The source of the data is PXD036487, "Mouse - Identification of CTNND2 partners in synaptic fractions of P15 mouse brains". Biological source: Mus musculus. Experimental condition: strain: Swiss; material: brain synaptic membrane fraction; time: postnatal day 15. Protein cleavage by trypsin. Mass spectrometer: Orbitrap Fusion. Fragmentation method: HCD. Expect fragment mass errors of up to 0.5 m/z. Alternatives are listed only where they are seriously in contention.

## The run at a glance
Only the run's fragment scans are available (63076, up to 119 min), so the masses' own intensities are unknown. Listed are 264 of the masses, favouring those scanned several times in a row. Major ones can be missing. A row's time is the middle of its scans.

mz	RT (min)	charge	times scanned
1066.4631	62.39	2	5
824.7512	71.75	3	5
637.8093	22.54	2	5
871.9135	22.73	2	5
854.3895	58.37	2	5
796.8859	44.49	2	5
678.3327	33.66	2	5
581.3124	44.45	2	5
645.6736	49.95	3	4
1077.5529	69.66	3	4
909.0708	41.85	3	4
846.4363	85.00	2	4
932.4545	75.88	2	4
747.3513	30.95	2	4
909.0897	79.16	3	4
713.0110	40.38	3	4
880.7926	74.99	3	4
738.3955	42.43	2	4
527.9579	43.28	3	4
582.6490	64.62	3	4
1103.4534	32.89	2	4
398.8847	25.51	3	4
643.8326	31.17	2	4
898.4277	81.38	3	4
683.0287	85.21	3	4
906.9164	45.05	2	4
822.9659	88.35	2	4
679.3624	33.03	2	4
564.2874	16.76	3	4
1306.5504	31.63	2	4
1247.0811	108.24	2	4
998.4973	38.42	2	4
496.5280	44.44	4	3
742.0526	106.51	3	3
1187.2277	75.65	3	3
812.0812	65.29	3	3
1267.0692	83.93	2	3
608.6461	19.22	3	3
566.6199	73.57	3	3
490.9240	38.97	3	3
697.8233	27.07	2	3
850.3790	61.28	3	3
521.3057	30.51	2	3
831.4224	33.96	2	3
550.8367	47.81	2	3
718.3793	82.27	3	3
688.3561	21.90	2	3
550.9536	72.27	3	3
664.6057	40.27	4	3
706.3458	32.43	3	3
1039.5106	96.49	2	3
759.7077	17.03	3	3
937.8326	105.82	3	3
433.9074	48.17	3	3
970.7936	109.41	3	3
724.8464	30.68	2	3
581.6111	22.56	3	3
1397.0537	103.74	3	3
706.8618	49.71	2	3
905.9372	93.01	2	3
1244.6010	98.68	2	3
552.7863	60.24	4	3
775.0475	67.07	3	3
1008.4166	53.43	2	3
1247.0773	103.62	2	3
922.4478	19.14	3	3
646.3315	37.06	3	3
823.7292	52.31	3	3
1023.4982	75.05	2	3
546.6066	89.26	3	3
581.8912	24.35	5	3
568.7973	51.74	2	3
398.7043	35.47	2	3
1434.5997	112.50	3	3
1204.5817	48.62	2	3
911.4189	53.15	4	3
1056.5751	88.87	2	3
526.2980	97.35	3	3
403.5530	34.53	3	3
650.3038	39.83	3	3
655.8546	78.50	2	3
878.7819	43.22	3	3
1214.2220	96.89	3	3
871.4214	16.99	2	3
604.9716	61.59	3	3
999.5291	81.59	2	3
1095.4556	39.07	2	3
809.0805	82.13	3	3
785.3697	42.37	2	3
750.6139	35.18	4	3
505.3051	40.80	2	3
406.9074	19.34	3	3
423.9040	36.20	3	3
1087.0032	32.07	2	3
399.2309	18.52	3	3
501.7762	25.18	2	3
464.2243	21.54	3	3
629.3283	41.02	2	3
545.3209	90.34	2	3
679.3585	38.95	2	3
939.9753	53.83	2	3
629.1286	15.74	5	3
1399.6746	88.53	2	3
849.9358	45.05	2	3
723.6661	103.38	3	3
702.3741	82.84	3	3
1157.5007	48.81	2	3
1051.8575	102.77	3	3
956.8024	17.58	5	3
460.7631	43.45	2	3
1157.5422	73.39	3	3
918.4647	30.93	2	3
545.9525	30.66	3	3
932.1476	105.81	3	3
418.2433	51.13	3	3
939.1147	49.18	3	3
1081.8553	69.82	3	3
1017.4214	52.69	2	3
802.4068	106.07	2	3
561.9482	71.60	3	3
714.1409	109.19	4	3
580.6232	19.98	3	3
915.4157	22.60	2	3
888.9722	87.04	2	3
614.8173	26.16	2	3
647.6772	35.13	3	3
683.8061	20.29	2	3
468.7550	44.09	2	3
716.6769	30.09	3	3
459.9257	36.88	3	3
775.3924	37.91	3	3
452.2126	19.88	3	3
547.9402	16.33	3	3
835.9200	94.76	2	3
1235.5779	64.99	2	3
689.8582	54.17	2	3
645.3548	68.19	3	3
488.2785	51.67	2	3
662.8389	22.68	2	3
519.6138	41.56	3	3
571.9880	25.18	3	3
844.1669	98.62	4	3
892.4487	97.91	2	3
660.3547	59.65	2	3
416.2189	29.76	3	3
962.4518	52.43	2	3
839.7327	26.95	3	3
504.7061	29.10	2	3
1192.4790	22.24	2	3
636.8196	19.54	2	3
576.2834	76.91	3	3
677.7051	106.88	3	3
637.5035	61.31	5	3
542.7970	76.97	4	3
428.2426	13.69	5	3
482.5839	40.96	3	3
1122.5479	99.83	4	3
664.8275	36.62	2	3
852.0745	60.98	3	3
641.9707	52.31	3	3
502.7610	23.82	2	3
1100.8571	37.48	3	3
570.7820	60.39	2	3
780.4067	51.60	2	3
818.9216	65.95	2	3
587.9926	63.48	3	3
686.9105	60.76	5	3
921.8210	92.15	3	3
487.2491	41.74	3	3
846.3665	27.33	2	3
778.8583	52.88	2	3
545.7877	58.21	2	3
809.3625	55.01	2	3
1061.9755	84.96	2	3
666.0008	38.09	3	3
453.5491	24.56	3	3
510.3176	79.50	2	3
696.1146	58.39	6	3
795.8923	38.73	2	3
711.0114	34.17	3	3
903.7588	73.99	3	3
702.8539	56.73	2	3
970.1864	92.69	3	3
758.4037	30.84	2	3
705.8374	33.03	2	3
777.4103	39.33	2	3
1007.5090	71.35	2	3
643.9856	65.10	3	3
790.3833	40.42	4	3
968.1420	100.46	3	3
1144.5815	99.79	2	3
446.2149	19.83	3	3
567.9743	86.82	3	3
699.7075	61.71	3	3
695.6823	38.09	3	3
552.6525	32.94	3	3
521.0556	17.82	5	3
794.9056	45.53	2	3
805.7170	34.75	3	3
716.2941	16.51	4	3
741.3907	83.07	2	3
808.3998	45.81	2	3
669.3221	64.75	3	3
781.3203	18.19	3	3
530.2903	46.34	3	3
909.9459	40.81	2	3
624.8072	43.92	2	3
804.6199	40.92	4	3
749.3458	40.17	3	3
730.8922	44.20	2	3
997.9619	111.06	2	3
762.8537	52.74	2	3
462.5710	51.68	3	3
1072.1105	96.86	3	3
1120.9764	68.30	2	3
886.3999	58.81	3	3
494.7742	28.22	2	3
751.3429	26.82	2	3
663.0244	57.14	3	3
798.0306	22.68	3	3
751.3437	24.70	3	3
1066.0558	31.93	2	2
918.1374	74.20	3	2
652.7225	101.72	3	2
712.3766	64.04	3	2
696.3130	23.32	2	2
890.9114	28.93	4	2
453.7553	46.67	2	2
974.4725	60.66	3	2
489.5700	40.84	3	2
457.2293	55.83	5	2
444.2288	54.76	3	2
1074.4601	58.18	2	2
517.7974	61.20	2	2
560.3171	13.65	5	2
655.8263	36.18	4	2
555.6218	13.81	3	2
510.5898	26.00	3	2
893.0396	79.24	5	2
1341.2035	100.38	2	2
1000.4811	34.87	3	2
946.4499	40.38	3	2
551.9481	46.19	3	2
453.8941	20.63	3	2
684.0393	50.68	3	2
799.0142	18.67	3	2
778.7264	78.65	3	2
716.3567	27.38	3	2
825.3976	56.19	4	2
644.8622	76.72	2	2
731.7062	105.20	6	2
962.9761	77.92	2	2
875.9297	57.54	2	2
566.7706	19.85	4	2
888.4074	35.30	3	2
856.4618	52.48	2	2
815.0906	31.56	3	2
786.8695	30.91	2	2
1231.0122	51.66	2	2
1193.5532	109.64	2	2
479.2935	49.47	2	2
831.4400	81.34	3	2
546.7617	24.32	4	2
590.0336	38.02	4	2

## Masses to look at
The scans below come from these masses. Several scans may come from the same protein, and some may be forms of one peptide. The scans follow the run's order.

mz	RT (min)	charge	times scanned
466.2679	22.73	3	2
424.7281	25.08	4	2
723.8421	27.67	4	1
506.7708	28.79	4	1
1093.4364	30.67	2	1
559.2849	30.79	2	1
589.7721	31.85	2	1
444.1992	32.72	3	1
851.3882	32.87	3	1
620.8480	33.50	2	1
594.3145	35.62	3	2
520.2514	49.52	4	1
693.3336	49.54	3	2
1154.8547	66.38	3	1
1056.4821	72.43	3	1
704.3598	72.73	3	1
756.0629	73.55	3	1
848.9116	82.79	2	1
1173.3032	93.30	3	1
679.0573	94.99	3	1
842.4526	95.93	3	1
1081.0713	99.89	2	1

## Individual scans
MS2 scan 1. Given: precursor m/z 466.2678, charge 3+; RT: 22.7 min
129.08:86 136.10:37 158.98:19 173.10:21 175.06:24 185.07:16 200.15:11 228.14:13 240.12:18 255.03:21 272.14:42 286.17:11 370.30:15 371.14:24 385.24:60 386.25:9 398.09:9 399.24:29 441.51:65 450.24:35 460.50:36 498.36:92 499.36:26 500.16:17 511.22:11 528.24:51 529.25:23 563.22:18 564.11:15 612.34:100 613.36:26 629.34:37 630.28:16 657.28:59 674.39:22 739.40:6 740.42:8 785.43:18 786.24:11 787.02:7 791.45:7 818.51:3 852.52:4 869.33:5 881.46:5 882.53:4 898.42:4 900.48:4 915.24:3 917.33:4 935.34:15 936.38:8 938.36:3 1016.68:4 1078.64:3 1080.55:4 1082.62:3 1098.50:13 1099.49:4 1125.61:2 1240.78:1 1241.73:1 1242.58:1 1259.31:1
Proposed sequence: RELEEKNILPR
Certainty: 0.99
Annotation: 612.34 y5 | 498.36 y4 | 129.08 a1 | 385.24 y3 | 657.28 b5 | 528.24 b4 | 272.14 y2 | 460.50 precursor-H2O+++ | 450.24 b7++ | 399.24 b3 | 613.36 y5 isotope | 499.36 y4 isotope | 175.06 y1 | 529.25 b4 isotope | 255.03 y2-NH3 | 563.22 b9++ | 785.43 b6 | 200.15 b3++ | 511.22 b4-NH3 | 786.24 b6 isotope | 286.17 b2 | 386.25 y3 isotope | 740.42 y6 | 881.46 b7-H2O | 852.52 y7-NH3 | 1125.61 b9 | 1240.78 y10 | 1241.73 y10 isotope

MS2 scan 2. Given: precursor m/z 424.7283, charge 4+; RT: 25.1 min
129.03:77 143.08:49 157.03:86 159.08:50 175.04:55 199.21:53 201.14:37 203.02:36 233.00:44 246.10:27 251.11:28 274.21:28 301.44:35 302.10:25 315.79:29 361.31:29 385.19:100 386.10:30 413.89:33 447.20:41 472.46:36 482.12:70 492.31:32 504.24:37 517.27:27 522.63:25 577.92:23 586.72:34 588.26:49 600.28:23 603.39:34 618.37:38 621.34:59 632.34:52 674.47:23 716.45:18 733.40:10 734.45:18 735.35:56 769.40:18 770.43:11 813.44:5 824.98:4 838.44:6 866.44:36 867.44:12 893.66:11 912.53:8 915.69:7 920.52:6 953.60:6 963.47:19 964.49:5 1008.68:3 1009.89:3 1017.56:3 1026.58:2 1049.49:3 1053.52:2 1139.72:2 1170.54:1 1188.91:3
Proposed sequence: QLLHQLPPHDNEVR
Certainty: 0.99
Annotation: 385.19 y6++ or y3-H2O | 482.12 y8++ | 175.04 y1 | 632.34 y5 | 866.44 y7 | 492.31 b4 | 274.21 y2 | 517.27 y4 | 963.47 y8 | 716.45 b6-NH3 | 769.40 y6 | 867.44 y7 isotope | 770.43 y6 isotope | 733.40 b6 | 964.49 y8 isotope | 813.44 b7-NH3

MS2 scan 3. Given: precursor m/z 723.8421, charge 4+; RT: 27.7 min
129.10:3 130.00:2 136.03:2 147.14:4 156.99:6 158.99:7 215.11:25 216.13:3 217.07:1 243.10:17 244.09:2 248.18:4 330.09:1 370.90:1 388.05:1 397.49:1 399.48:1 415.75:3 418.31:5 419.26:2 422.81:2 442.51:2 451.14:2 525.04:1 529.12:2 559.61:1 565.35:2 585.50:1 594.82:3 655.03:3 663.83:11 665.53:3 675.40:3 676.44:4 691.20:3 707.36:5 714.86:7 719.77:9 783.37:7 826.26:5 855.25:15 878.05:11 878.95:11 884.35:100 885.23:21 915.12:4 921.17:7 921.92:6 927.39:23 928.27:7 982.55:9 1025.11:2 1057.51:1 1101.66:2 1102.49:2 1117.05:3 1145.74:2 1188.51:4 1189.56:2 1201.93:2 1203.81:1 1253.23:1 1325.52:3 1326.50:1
Proposed sequence: LESSEQRVPCSTSYHSSGLHSSDGITK
Certainty: 0.99
Annotation: 884.35 y25+++ | 215.11 a2 | 927.39 y26+++ | 243.10 b2 | 855.25 y24+++ | 878.05 y25-H2O+++ | 719.77 precursor-H2O++++ | 982.55 y19++ | 418.31 y4 | 707.36 y7 | 147.14 y1 | 1188.51 y12 | 248.18 y2 | 129.10 y1-H2O | 594.82 y12++ | 415.75 b7++ | 136.03 imm. Y | 1189.56 y12 isotope | 419.26 y4 isotope

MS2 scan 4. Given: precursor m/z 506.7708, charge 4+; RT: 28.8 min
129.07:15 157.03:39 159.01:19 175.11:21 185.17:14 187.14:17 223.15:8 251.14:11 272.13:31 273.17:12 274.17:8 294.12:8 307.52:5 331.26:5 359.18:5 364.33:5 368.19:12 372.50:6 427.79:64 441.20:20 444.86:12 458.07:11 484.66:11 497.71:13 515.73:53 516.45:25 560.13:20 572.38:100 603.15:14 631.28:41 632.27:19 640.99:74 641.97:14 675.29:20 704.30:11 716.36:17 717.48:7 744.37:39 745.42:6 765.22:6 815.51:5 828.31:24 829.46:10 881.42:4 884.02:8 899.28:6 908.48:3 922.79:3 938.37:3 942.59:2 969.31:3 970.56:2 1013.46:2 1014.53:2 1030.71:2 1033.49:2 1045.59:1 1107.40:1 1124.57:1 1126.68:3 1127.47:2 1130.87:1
Proposed sequence: SRSDNALHLASEREVIAR
Certainty: 0.99
Annotation: 572.38 y10++ | 640.99 y11++ | 427.79 y11+++ | 515.73 y9++ | 631.28 b6 | 157.03 y1-H2O | 744.37 b7 | 175.11 y1 | 441.20 b8++ or y4-NH3 | 560.13 b5 | 632.27 b6 isotope | 716.36 a7 | 497.71 b9++ | 458.07 y4 | 294.12 y5++ | 745.42 b7 isotope | 359.18 y3 | 331.26 b3 | 881.42 b8 | 969.31 y17++ | 1126.68 y10-NH3 | 942.59 y8-NH3 | 1013.46 y9-NH3 | 1030.71 y9 | 1014.53 y9-NH3 isotope

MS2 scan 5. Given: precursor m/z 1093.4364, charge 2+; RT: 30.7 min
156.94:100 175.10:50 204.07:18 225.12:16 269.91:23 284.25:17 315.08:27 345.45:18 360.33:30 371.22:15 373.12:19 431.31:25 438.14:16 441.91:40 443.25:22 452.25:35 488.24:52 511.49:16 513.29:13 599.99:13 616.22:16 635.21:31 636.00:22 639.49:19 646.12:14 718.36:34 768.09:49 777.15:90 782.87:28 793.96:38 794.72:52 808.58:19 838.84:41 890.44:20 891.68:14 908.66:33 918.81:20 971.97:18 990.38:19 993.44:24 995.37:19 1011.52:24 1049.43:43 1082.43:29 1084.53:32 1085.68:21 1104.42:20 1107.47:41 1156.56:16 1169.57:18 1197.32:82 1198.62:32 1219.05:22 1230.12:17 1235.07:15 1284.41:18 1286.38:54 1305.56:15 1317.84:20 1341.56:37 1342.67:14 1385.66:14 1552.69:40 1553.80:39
Proposed sequence: ACSAGEDPNGSDSSDSAFQNAR
Certainty: 0.99
Annotation: 156.94 b2-H2O or y1-H2O | 777.15 y15++ | 1197.32 y11 | 488.24 y4 | 175.10 y1 or b2 | 1552.69 y15 | 1553.80 y15 isotope | 1341.56 y13 | 908.66 y8 | 1084.53 precursor-H2O++ | 635.21 y5 | 360.33 y3 | 1082.43 y10 | 315.08 b4-H2O | 1104.42 b12 | 995.37 y9 | 1284.41 y12 | 616.22 b7-H2O | 1342.67 y13 isotope

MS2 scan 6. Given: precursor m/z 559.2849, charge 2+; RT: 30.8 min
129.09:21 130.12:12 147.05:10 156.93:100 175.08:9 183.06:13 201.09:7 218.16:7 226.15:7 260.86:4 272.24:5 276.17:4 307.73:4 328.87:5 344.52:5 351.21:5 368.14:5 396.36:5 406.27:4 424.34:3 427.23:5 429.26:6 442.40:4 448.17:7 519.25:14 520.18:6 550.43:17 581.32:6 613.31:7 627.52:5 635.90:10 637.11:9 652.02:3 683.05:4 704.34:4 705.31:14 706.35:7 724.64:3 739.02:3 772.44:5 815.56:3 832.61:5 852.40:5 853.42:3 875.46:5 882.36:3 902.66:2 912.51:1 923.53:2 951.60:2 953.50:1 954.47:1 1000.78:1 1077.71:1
Proposed sequence: QNGLWATEAK
Certainty: 0.99
Annotation: 129.09 y1-H2O | 550.43 precursor-H2O++ | 705.31 y6 | 519.25 y5 | 147.05 y1 | 201.09 y2-NH3 | 218.16 y2 | 226.15 b2-NH3 | 706.35 y6 isotope | 448.17 y4 | 581.32 b5-H2O | 520.18 y5 isotope | 875.46 y8 | 272.24 a3 | 882.36 b8-H2O | 953.50 b9-H2O

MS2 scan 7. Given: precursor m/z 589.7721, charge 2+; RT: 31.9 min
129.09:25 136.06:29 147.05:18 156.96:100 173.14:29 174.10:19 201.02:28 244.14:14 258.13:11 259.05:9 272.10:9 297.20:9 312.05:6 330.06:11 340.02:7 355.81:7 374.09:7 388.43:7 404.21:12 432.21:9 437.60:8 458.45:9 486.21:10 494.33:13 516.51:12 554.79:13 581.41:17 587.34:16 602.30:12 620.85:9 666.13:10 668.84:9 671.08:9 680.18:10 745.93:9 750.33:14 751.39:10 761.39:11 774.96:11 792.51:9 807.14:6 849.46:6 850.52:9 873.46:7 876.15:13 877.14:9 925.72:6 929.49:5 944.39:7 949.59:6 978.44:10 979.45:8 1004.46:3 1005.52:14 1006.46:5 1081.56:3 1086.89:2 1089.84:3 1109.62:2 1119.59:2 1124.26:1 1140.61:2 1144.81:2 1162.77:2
Proposed sequence: unidentified

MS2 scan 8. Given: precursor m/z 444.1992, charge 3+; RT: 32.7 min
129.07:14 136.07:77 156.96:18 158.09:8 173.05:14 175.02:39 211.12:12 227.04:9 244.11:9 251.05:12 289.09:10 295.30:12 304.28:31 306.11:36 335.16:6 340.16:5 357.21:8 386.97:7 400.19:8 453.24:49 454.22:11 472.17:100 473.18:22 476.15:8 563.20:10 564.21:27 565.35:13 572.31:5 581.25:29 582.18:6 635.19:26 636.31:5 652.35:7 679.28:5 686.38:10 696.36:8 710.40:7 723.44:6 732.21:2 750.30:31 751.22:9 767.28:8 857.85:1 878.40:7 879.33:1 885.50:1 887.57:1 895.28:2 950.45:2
Proposed sequence: AREDYDQFMR
Certainty: 0.99
Annotation: 472.17 b4 | 136.07 imm. Y | 453.24 y3 | 175.02 y1 | 306.11 y2 | 750.30 b6 | 581.25 y4 | 564.21 y4-NH3 | 635.19 b5 | 473.18 b4 isotope | 565.35 y4-NH3 isotope | 211.12 b2-NH3 | 454.22 y3 isotope | 563.20 y4-H2O | 289.09 y2-NH3 | 227.04 y3++ | 751.22 b6 isotope | 357.21 b3 | 696.36 y5 | 878.40 b7 | 582.18 y4 isotope | 679.28 y5-NH3 | 636.31 b5 isotope | 732.21 b6-H2O | 879.33 b7 isotope

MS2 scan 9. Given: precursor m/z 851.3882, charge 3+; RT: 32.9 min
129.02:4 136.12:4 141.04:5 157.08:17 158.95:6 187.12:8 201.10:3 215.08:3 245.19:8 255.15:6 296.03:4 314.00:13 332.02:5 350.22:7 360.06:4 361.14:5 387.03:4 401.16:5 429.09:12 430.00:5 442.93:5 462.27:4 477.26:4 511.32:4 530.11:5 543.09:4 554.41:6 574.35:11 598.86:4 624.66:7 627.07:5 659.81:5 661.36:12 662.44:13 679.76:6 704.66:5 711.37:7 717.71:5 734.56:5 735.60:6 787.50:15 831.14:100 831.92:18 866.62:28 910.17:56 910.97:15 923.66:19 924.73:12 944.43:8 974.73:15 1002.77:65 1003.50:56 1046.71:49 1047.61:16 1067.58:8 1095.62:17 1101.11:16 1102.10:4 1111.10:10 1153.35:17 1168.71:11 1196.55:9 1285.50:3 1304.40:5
Proposed sequence: ESDESGESAPEEGGEGARAPQPIPR
Certainty: 0.99
Annotation: 831.14 y16++ | 1002.77 y20++ | 910.17 y18++ | 1046.71 y21++ | 866.62 y17++ | 923.66 b19++ | 157.08 y1-H2O | 974.73 y19++ | 314.00 b3-H2O | 1168.71 y23++ | 1111.10 y22++ | 554.41 y16+++ | 255.15 y2-NH3 | 1304.40 b13 | 332.02 b3 | 530.11 b5-H2O

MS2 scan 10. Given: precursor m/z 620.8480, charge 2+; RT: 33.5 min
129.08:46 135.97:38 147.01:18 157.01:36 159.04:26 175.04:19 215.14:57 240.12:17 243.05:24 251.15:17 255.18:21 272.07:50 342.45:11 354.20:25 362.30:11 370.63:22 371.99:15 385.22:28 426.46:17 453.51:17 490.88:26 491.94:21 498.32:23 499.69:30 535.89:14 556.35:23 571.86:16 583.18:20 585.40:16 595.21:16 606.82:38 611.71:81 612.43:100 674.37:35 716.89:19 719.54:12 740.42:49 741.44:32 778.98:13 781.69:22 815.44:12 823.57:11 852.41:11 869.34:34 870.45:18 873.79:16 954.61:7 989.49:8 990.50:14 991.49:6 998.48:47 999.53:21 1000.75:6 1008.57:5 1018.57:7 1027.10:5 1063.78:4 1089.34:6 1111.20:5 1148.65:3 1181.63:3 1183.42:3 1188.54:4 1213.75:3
Relative to scan 1, this peptide measures about 156.10 Da lighter. The peaks in common include scan 1's y1, y2, y3, y4 and y6. Shifted by that mass: scan 1's b3 to 243.05 (b2 here), b4 to 371.99 (b3 here).
Proposed sequence: ELEEKNILPR
Certainty: 0.99
Annotation: 611.71 precursor-H2O++ | 215.14 a2 | 272.07 y2 | 740.42 y6 | 998.48 y8 | 157.01 y1-H2O | 869.34 y7 | 499.69 y8++ | 385.22 y3 | 490.88 y8-H2O++ | 354.20 b3-H2O | 243.05 b2 | 556.35 y9++ | 498.32 y4 | 370.63 y6++ | 255.18 y2-NH3 | 999.53 y8 isotope | 175.04 y1 | 870.45 y7 isotope | 595.21 y5-NH3 | 371.99 b3 | 852.41 y7-NH3

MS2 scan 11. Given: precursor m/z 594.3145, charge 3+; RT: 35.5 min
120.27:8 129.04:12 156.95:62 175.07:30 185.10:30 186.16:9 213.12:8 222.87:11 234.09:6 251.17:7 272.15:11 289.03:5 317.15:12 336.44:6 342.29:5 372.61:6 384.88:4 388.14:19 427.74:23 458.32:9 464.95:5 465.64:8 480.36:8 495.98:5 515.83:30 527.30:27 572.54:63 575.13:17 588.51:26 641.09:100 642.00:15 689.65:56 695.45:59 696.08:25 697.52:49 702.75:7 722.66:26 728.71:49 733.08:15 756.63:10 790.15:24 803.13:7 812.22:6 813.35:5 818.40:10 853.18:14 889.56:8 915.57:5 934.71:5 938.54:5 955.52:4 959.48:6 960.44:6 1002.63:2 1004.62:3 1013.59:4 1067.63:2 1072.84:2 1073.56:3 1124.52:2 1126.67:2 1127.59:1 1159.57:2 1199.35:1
Against scan 4, the neutral mass is about 243.13 Da lighter. Shared peaks include that scan's y1, y4, y9++, y10++, y11++ and y11+++. Moved by the same mass: that scan's b5 to 317.15 (b3 here), b6 to 388.14 (b4 here).
Proposed sequence: SDNALHLASEREVIAR
Certainty: 0.99
Annotation: 641.09 y11++ | 572.54 y10++ | 156.95 y1-H2O | 697.52 y12++ | 185.10 b2-H2O | 515.83 y9++ | 175.07 y1 | 527.30 y14+++ | 588.51 precursor-H2O+++ | 790.15 y14++ | 427.74 y11+++ | 388.14 b4 | 733.08 y13++ | 317.15 b3 | 458.32 y4 | 465.64 y12+++ | 480.36 y8++ | 959.48 y8 | 289.03 a3 | 342.29 y3-NH3 | 1013.59 y9-NH3

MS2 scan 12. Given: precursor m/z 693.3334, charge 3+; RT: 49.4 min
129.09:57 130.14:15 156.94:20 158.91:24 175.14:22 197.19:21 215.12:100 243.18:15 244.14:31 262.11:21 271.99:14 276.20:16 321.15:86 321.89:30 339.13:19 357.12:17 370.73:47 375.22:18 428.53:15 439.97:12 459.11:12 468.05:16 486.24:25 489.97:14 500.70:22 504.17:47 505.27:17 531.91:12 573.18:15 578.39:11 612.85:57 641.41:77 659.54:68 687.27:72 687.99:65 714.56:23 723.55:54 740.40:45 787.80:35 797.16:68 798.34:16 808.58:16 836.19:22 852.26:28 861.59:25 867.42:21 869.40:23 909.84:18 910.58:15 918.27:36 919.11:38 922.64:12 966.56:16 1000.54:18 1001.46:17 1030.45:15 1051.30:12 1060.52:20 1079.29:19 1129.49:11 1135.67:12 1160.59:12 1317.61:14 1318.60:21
Proposed sequence: ELNEFKSTEMEVHELSR
Certainty: 0.99
Annotation: 215.12 a2 | 321.15 y5++ | 641.41 y5 | 687.27 precursor-H2O+++ | 797.16 y13++ | 659.54 y11++ | 612.85 y15+++ | 723.55 y12++ | 370.73 y6++ | 504.17 y4 | 740.40 y6 | 918.27 y15++ | 787.80 b13++ | 486.24 b4 | 861.59 y14++ | 869.40 y7 | 175.14 y1 | 500.70 y8++ | 262.11 y2 | 1060.52 b9-H2O | 339.13 b3-H2O | 375.22 y3 | 1000.54 y8 | 357.12 b3 | 505.27 y4 isotope | 243.18 b2 | 1317.61 y11 | 531.91 y13+++ | 439.97 y11+++ | 1129.49 y9

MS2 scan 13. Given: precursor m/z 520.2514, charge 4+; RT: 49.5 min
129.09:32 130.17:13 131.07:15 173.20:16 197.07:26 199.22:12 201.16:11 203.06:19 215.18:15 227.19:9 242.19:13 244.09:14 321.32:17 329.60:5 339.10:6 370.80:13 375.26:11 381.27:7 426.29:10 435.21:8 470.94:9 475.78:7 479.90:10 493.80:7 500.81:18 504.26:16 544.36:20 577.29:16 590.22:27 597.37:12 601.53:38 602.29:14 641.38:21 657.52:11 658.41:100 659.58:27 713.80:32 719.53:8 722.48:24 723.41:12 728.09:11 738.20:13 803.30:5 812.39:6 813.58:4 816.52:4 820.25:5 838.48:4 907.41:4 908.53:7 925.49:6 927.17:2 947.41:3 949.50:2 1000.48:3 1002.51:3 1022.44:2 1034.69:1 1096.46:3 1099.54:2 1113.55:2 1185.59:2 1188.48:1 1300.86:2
Same neutral mass as scan 12, at another charge and at about the same time. Recurring here: scan 12's y3, y4, y5, y5++, y6++, y8 and y8++.
Proposed sequence: ELNEFKSTEMEVHELSR
Certainty: 0.98
Annotation: 722.48 y6-H2O | 641.38 y5 | 500.81 y8++ | 321.32 y5++ | 504.26 y4 | 215.18 a2 | 370.80 y6++ | 375.26 y3 | 435.21 y7++ | 719.53 b12++ | 381.27 b6++ | 339.10 b3-H2O | 1000.48 y8 | 949.50 b8

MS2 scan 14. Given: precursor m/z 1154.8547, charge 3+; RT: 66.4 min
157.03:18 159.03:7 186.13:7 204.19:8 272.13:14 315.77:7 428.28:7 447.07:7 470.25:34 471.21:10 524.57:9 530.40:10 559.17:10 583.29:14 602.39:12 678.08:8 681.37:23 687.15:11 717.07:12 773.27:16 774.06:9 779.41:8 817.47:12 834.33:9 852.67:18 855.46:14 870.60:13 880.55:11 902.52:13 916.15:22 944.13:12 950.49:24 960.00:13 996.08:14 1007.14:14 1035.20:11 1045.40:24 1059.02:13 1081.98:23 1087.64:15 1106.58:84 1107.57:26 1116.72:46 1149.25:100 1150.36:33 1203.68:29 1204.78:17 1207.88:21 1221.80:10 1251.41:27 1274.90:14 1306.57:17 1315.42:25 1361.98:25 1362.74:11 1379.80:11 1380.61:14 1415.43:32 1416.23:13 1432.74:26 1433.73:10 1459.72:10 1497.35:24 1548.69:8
Proposed sequence: DSQDTSAEQSDHDDEVASLASASGGFGSKIPTPR
Certainty: 0.99
Annotation: 1149.25 precursor-H2O+++ | 1116.72 y11 | 470.25 y4 | 1415.43 y28++ | 1203.68 y12 | 1251.41 y25++ | 1432.74 y15 | 1315.42 y26++ | 1497.35 b30++ | 950.49 b18-H2O++ | 681.37 y14++ | 916.15 b17++ | 1207.88 y24++ | 852.67 y18++ | 1204.78 y12 isotope | 1087.64 y32+++ | 855.46 y8 | 272.13 y2 | 583.29 y5 | 602.39 y12++ | 944.13 y28+++ | 717.07 y15++ | 1379.80 y27++ | 880.55 b16++ | 471.21 y4 isotope | 1433.73 y15 isotope | 530.40 y10++ | 834.33 b8 | 186.13 b2-NH3

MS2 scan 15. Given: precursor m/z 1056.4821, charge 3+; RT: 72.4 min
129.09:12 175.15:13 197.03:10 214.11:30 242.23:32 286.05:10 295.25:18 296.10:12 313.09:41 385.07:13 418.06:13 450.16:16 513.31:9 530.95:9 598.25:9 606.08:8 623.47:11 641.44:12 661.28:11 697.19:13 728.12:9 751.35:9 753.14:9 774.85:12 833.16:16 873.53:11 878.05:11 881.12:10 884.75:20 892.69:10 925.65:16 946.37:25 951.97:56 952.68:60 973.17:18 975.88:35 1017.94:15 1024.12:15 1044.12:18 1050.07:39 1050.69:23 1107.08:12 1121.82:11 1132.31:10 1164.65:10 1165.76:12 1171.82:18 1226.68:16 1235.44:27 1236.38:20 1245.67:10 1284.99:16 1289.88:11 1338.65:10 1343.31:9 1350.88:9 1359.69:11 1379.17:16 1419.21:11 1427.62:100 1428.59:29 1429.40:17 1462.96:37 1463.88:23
Proposed sequence: QLAPGMVQQMQSVCSDCN(+0.98)GEGEVINEKDR selected as M+1
Certainty: 0.80
Alternative assignments: something else 0.20
Annotation: 1427.62 y26++ | 313.09 b3 | 1050.07 precursor-H2O+++ | 1462.96 y27++ | 975.88 y27+++ | 242.23 b2 | 214.11 a2 | 1235.44 y22++ | 884.75 y16++ | 1171.82 y21++ | 295.25 b3-H2O | 925.65 y17-H2O++ or a9 | 1284.99 y23++ | 1226.68 y22-H2O++ | 1379.17 y25++ | 418.06 y3 | 175.15 y1 | 873.53 y7 | 623.47 y11++ or y17+++ | 661.28 y5 | 1245.67 y11 | 1350.88 y24++ | 598.25 b6 | 751.35 b14++

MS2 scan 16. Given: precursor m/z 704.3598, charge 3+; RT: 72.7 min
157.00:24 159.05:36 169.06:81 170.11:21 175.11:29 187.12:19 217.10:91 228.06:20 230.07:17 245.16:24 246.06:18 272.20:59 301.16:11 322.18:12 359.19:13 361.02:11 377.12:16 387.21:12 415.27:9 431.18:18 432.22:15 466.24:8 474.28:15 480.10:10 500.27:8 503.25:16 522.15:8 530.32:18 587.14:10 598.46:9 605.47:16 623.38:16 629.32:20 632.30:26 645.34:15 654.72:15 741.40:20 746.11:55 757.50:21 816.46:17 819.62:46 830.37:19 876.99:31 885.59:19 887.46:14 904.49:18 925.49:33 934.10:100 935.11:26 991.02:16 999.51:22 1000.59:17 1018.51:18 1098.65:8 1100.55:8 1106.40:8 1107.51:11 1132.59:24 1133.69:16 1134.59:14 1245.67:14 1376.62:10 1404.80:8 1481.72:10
Proposed sequence: LMNDFSSALNNFQVVQRK
Certainty: 0.99
Annotation: 934.10 y16++ | 217.10 a2 | 746.11 y13++ | 819.62 y14++ | 876.99 y15++ | 245.16 b2 | 1132.59 y9 | 999.51 y17++ | 757.50 y6 | 629.32 y5 | 530.32 y4 | 1018.51 y8 | 431.18 y3 | 904.49 y7 | 1133.69 y9 isotope | 623.38 y10++ | 474.28 b4 | 887.46 y7-NH3 | 1245.67 y10 | 359.19 b3

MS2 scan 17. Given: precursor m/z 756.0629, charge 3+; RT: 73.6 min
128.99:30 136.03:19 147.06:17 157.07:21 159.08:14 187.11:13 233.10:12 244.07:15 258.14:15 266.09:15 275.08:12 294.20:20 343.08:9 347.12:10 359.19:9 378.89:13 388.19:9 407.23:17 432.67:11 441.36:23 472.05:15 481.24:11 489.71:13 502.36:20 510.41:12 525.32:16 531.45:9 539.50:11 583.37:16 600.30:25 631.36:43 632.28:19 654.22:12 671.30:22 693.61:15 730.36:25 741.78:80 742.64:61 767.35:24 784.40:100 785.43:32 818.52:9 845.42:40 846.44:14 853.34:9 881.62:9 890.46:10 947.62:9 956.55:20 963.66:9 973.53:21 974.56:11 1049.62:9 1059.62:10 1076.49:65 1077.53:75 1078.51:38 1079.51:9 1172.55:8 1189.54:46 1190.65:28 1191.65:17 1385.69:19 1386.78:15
Proposed sequence: ALKDENLPPVICQDVENLQK
Certainty: 0.99
Annotation: 784.40 b7 | 741.78 y13++ | 1077.53 b10 | 1076.49 y9 | 1189.54 y10 | 631.36 y5 | 845.42 y7 | 1078.51 b10 isotope | 785.43 b7 isotope | 730.36 y6 | 767.35 b7-NH3 | 441.36 b8++ | 671.30 b6 | 973.53 y8 | 157.07 a2 or b3++ | 502.36 y4 | 1385.69 y12 | 632.28 y5 isotope | 147.06 y1 | 1386.78 y12 isotope | 258.14 y2-NH3 | 693.61 y12++ | 846.44 y7 isotope | 489.71 b9++ | 275.08 y2 | 539.50 b10++ | 974.56 y8 isotope | 818.52 b15++ | 388.19 y3 | 1172.55 y10-NH3

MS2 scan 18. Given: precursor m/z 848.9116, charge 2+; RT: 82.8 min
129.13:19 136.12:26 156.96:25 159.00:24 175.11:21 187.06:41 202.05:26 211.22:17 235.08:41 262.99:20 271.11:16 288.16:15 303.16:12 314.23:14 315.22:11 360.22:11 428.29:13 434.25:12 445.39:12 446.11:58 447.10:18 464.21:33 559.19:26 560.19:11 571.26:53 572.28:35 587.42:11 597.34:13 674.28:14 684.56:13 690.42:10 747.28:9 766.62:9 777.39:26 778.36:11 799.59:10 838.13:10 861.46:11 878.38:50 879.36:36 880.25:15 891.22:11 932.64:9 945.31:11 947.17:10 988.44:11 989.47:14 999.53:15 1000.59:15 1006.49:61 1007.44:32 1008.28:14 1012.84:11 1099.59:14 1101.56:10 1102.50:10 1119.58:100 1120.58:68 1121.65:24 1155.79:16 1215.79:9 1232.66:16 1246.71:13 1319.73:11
Proposed sequence: DFNSIIQTCSGNIQR selected as M+1
Certainty: 0.99
Annotation: 1119.58 y10 | 1120.58 y10 isotope | 1006.49 y9 | 446.11 b4-H2O | 878.38 y8 | 235.08 a2 | 879.36 y8 isotope | 464.21 b4 | 1007.44 y9 isotope | 559.19 b5-H2O | 777.39 y7 | 175.11 y1 | 262.99 b2 | 1232.66 y11 | 989.47 y9-NH3 | 674.28 y6 | 303.16 y2 | 988.44 y9-H2O | 360.22 b3-NH3 | 587.42 y5 | 778.36 y7 isotope | 1319.73 y12 | 690.42 b6 | 1102.50 y10-NH3 | 1101.56 y10-H2O

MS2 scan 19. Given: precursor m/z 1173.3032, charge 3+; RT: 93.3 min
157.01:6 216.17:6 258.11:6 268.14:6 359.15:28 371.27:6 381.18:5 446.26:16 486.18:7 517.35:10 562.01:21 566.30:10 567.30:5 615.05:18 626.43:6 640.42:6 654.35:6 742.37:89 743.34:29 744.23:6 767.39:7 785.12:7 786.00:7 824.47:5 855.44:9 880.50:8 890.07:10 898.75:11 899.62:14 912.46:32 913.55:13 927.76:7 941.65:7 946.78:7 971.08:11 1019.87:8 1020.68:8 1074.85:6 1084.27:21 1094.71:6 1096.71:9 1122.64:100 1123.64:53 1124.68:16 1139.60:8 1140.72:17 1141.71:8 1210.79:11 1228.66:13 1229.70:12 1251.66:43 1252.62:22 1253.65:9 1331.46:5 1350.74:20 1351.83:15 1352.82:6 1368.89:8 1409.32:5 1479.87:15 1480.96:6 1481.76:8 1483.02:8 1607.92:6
Proposed sequence: LISKGPGQVSTAASALSLDLQEVEPLGLPQASPSR selected as M+1
Certainty: 0.99
Annotation: 1122.64 y11 | 742.37 y7 | 1123.64 y11 isotope | 1251.66 y12 | 912.46 y9 | 743.34 y7 isotope | 359.15 y3 | 1252.62 y12 isotope | 1084.27 b22++ | 562.01 y11++ | 1350.74 y13 | 446.26 y4 | 1351.83 y13 isotope | 1479.87 y14 | 913.55 y9 isotope | 898.75 b19++ | 1210.79 b13 | 890.07 b19-H2O++ | 517.35 y5 | 855.44 y8 | 1368.89 y27++ or b15 | 1139.60 b12 | 1481.76 b16 | 1019.87 b21++ | 880.50 b9 | 946.78 b20-H2O++ | 785.12 b17++ | 1480.96 y14 isotope | 1607.92 y15 | 626.43 y12++

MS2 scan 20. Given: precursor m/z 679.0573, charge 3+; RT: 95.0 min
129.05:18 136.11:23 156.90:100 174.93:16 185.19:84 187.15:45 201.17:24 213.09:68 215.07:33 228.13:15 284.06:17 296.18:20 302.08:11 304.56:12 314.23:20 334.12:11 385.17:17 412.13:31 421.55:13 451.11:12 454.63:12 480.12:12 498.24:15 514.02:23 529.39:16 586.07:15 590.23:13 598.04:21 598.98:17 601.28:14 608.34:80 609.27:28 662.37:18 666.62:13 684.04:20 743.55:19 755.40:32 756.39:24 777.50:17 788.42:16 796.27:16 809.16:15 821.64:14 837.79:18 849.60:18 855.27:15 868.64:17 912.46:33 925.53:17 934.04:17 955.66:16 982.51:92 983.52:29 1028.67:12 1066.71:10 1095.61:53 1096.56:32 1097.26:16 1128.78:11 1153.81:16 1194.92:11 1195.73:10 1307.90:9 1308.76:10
Proposed sequence: VLTLEGDLVLGGLFPVHQK
Certainty: 0.99
Annotation: 982.51 y9 | 185.19 a2 | 608.34 y5 | 213.09 b2 | 1095.61 y10 | 912.46 y17++ | 1096.56 y10 isotope | 755.40 y6 | 412.13 y3 | 983.52 y9 isotope | 609.27 y5 isotope | 598.04 y11++ | 314.23 b3 | 296.18 b3-H2O | 129.05 y1-H2O | 925.53 y8 | 1308.76 y12 isotope | 1307.90 y12

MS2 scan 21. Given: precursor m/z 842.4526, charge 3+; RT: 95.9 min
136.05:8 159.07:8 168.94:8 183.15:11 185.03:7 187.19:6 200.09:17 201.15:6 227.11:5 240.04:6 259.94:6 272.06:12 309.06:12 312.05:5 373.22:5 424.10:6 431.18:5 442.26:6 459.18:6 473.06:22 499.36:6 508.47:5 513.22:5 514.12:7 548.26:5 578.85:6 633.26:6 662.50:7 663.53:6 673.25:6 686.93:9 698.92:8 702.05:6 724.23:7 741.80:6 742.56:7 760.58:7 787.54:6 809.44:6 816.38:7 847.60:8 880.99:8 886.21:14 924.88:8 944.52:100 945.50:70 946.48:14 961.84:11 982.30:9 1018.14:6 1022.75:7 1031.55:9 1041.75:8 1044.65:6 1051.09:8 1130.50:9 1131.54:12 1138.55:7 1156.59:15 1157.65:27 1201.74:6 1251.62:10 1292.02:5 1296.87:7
Proposed sequence: AQMQIDKILDPAASVPSVFIEPR
Certainty: 0.99
Annotation: 944.52 y8 | 945.50 y8 isotope | 473.06 y8++ | 200.09 b2 | 1156.59 b10 | 272.06 y2 | 183.15 b2-NH3 | 1130.50 y10 | 1041.75 b9 | 1138.55 b10-H2O | 760.58 y6 | 459.18 b4 | 1201.74 y11 | 578.85 b10++ | 741.80 b14++ | 442.26 b4-NH3

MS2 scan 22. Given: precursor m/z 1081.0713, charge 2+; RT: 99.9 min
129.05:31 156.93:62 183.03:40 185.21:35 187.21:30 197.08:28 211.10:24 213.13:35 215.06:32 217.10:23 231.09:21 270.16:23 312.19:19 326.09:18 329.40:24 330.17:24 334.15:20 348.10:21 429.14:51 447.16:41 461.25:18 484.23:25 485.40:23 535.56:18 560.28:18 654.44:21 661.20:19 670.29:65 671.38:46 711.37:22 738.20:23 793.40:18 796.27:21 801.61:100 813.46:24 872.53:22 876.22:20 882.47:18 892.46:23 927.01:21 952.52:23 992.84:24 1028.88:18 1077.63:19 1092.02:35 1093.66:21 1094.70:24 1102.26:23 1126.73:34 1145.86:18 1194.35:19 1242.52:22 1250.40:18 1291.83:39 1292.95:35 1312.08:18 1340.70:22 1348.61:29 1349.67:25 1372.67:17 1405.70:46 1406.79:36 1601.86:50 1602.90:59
Proposed sequence: VLICMPVGGPELTLASYAAQK
Certainty: 0.99
Annotation: 801.61 y16++ | 1602.90 y16 isotope | 429.14 b4 | 1601.86 y16 | 1405.70 y14 | 1291.83 y12 | 1406.79 y14 isotope | 213.13 b2 | 185.21 a2 | 1292.95 y12 isotope | 129.05 y1-H2O | 1348.61 y13 | 1349.67 y13 isotope | 813.46 b8 | 952.52 y9 | 326.09 b3 | 560.28 b5

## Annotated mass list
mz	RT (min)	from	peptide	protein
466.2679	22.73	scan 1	RELEEKNILPR	Phactr1
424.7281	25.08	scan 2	QLLHQLPPHDNEVR	Prickle2
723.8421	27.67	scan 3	LESSEQRVPCSTSYHSSGLHSSDGITK	Phactr1
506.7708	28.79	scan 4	SRSDNALHLASEREVIAR	Prickle2
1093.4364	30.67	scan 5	ACSAGEDPNGSDSSDSAFQNAR	Prickle2
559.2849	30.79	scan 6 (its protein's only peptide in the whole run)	QNGLWATEAK	Baalc (rests on one peptide)
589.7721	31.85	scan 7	unknown	-
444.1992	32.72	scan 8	AREDYDQFMR	Prickle2
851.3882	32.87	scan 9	ESDESGESAPEEGGEGARAPQPIPR	Atg9a
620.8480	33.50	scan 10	ELEEKNILPR	Phactr1
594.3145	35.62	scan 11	SDNALHLASEREVIAR	Prickle2
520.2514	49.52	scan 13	ELNEFKSTEMEVHELSR	Phactr1
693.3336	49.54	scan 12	ELNEFKSTEMEVHELSR	Phactr1
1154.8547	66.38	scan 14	DSQDTSAEQSDHDDEVASLASASGGFGSKIPTPR	Edc4
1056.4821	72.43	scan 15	QLAPGMVQQMQSVCSDCN(+0.98)GEGEVINEKDR selected as M+1 (uncertain)	Dnaja2, if the peptide is right
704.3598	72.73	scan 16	LMNDFSSALNNFQVVQRK	Stx12
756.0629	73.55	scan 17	ALKDENLPPVICQDVENLQK	Nup58
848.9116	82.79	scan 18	DFNSIIQTCSGNIQR selected as M+1	Stx12
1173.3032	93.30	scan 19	LISKGPGQVSTAASALSLDLQEVEPLGLPQASPSR selected as M+1	Edc4
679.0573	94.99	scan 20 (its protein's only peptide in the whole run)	VLTLEGDLVLGGLFPVHQK	Grm2 (rests on one peptide)
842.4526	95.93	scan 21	AQMQIDKILDPAASVPSVFIEPR	Kiaa1549
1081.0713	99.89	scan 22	VLICMPVGGPELTLASYAAQK	Phactr1

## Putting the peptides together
- Scans 1, 3, 10, 12, 13 and 22: 5 peptides of Phosphatase and actin regulator 1 (Phactr1, Q2M3X8). These scans cover residues 245-265, 327-353, 435-445 and 556-572 of its 580 residues.
- Scans 2, 4, 5, 8 and 11: 5 peptides of Prickle-like protein 2 (Prickle2, Q80Y24). These scans cover residues 75-88, 309-330, 694-711 and 720-729 of its 845 residues.
- Scans 14 and 19: 2 peptides of Enhancer of mRNA-decapping protein 4 (Edc4, Q3UJB9). These scans cover residues 696-730 and 875-908 of its 1406 residues.
- Scans 16 and 18: 2 peptides of Syntaxin-12 (Stx12, Q9ER00). These scans cover residues 21-35 and 106-123 of its 274 residues.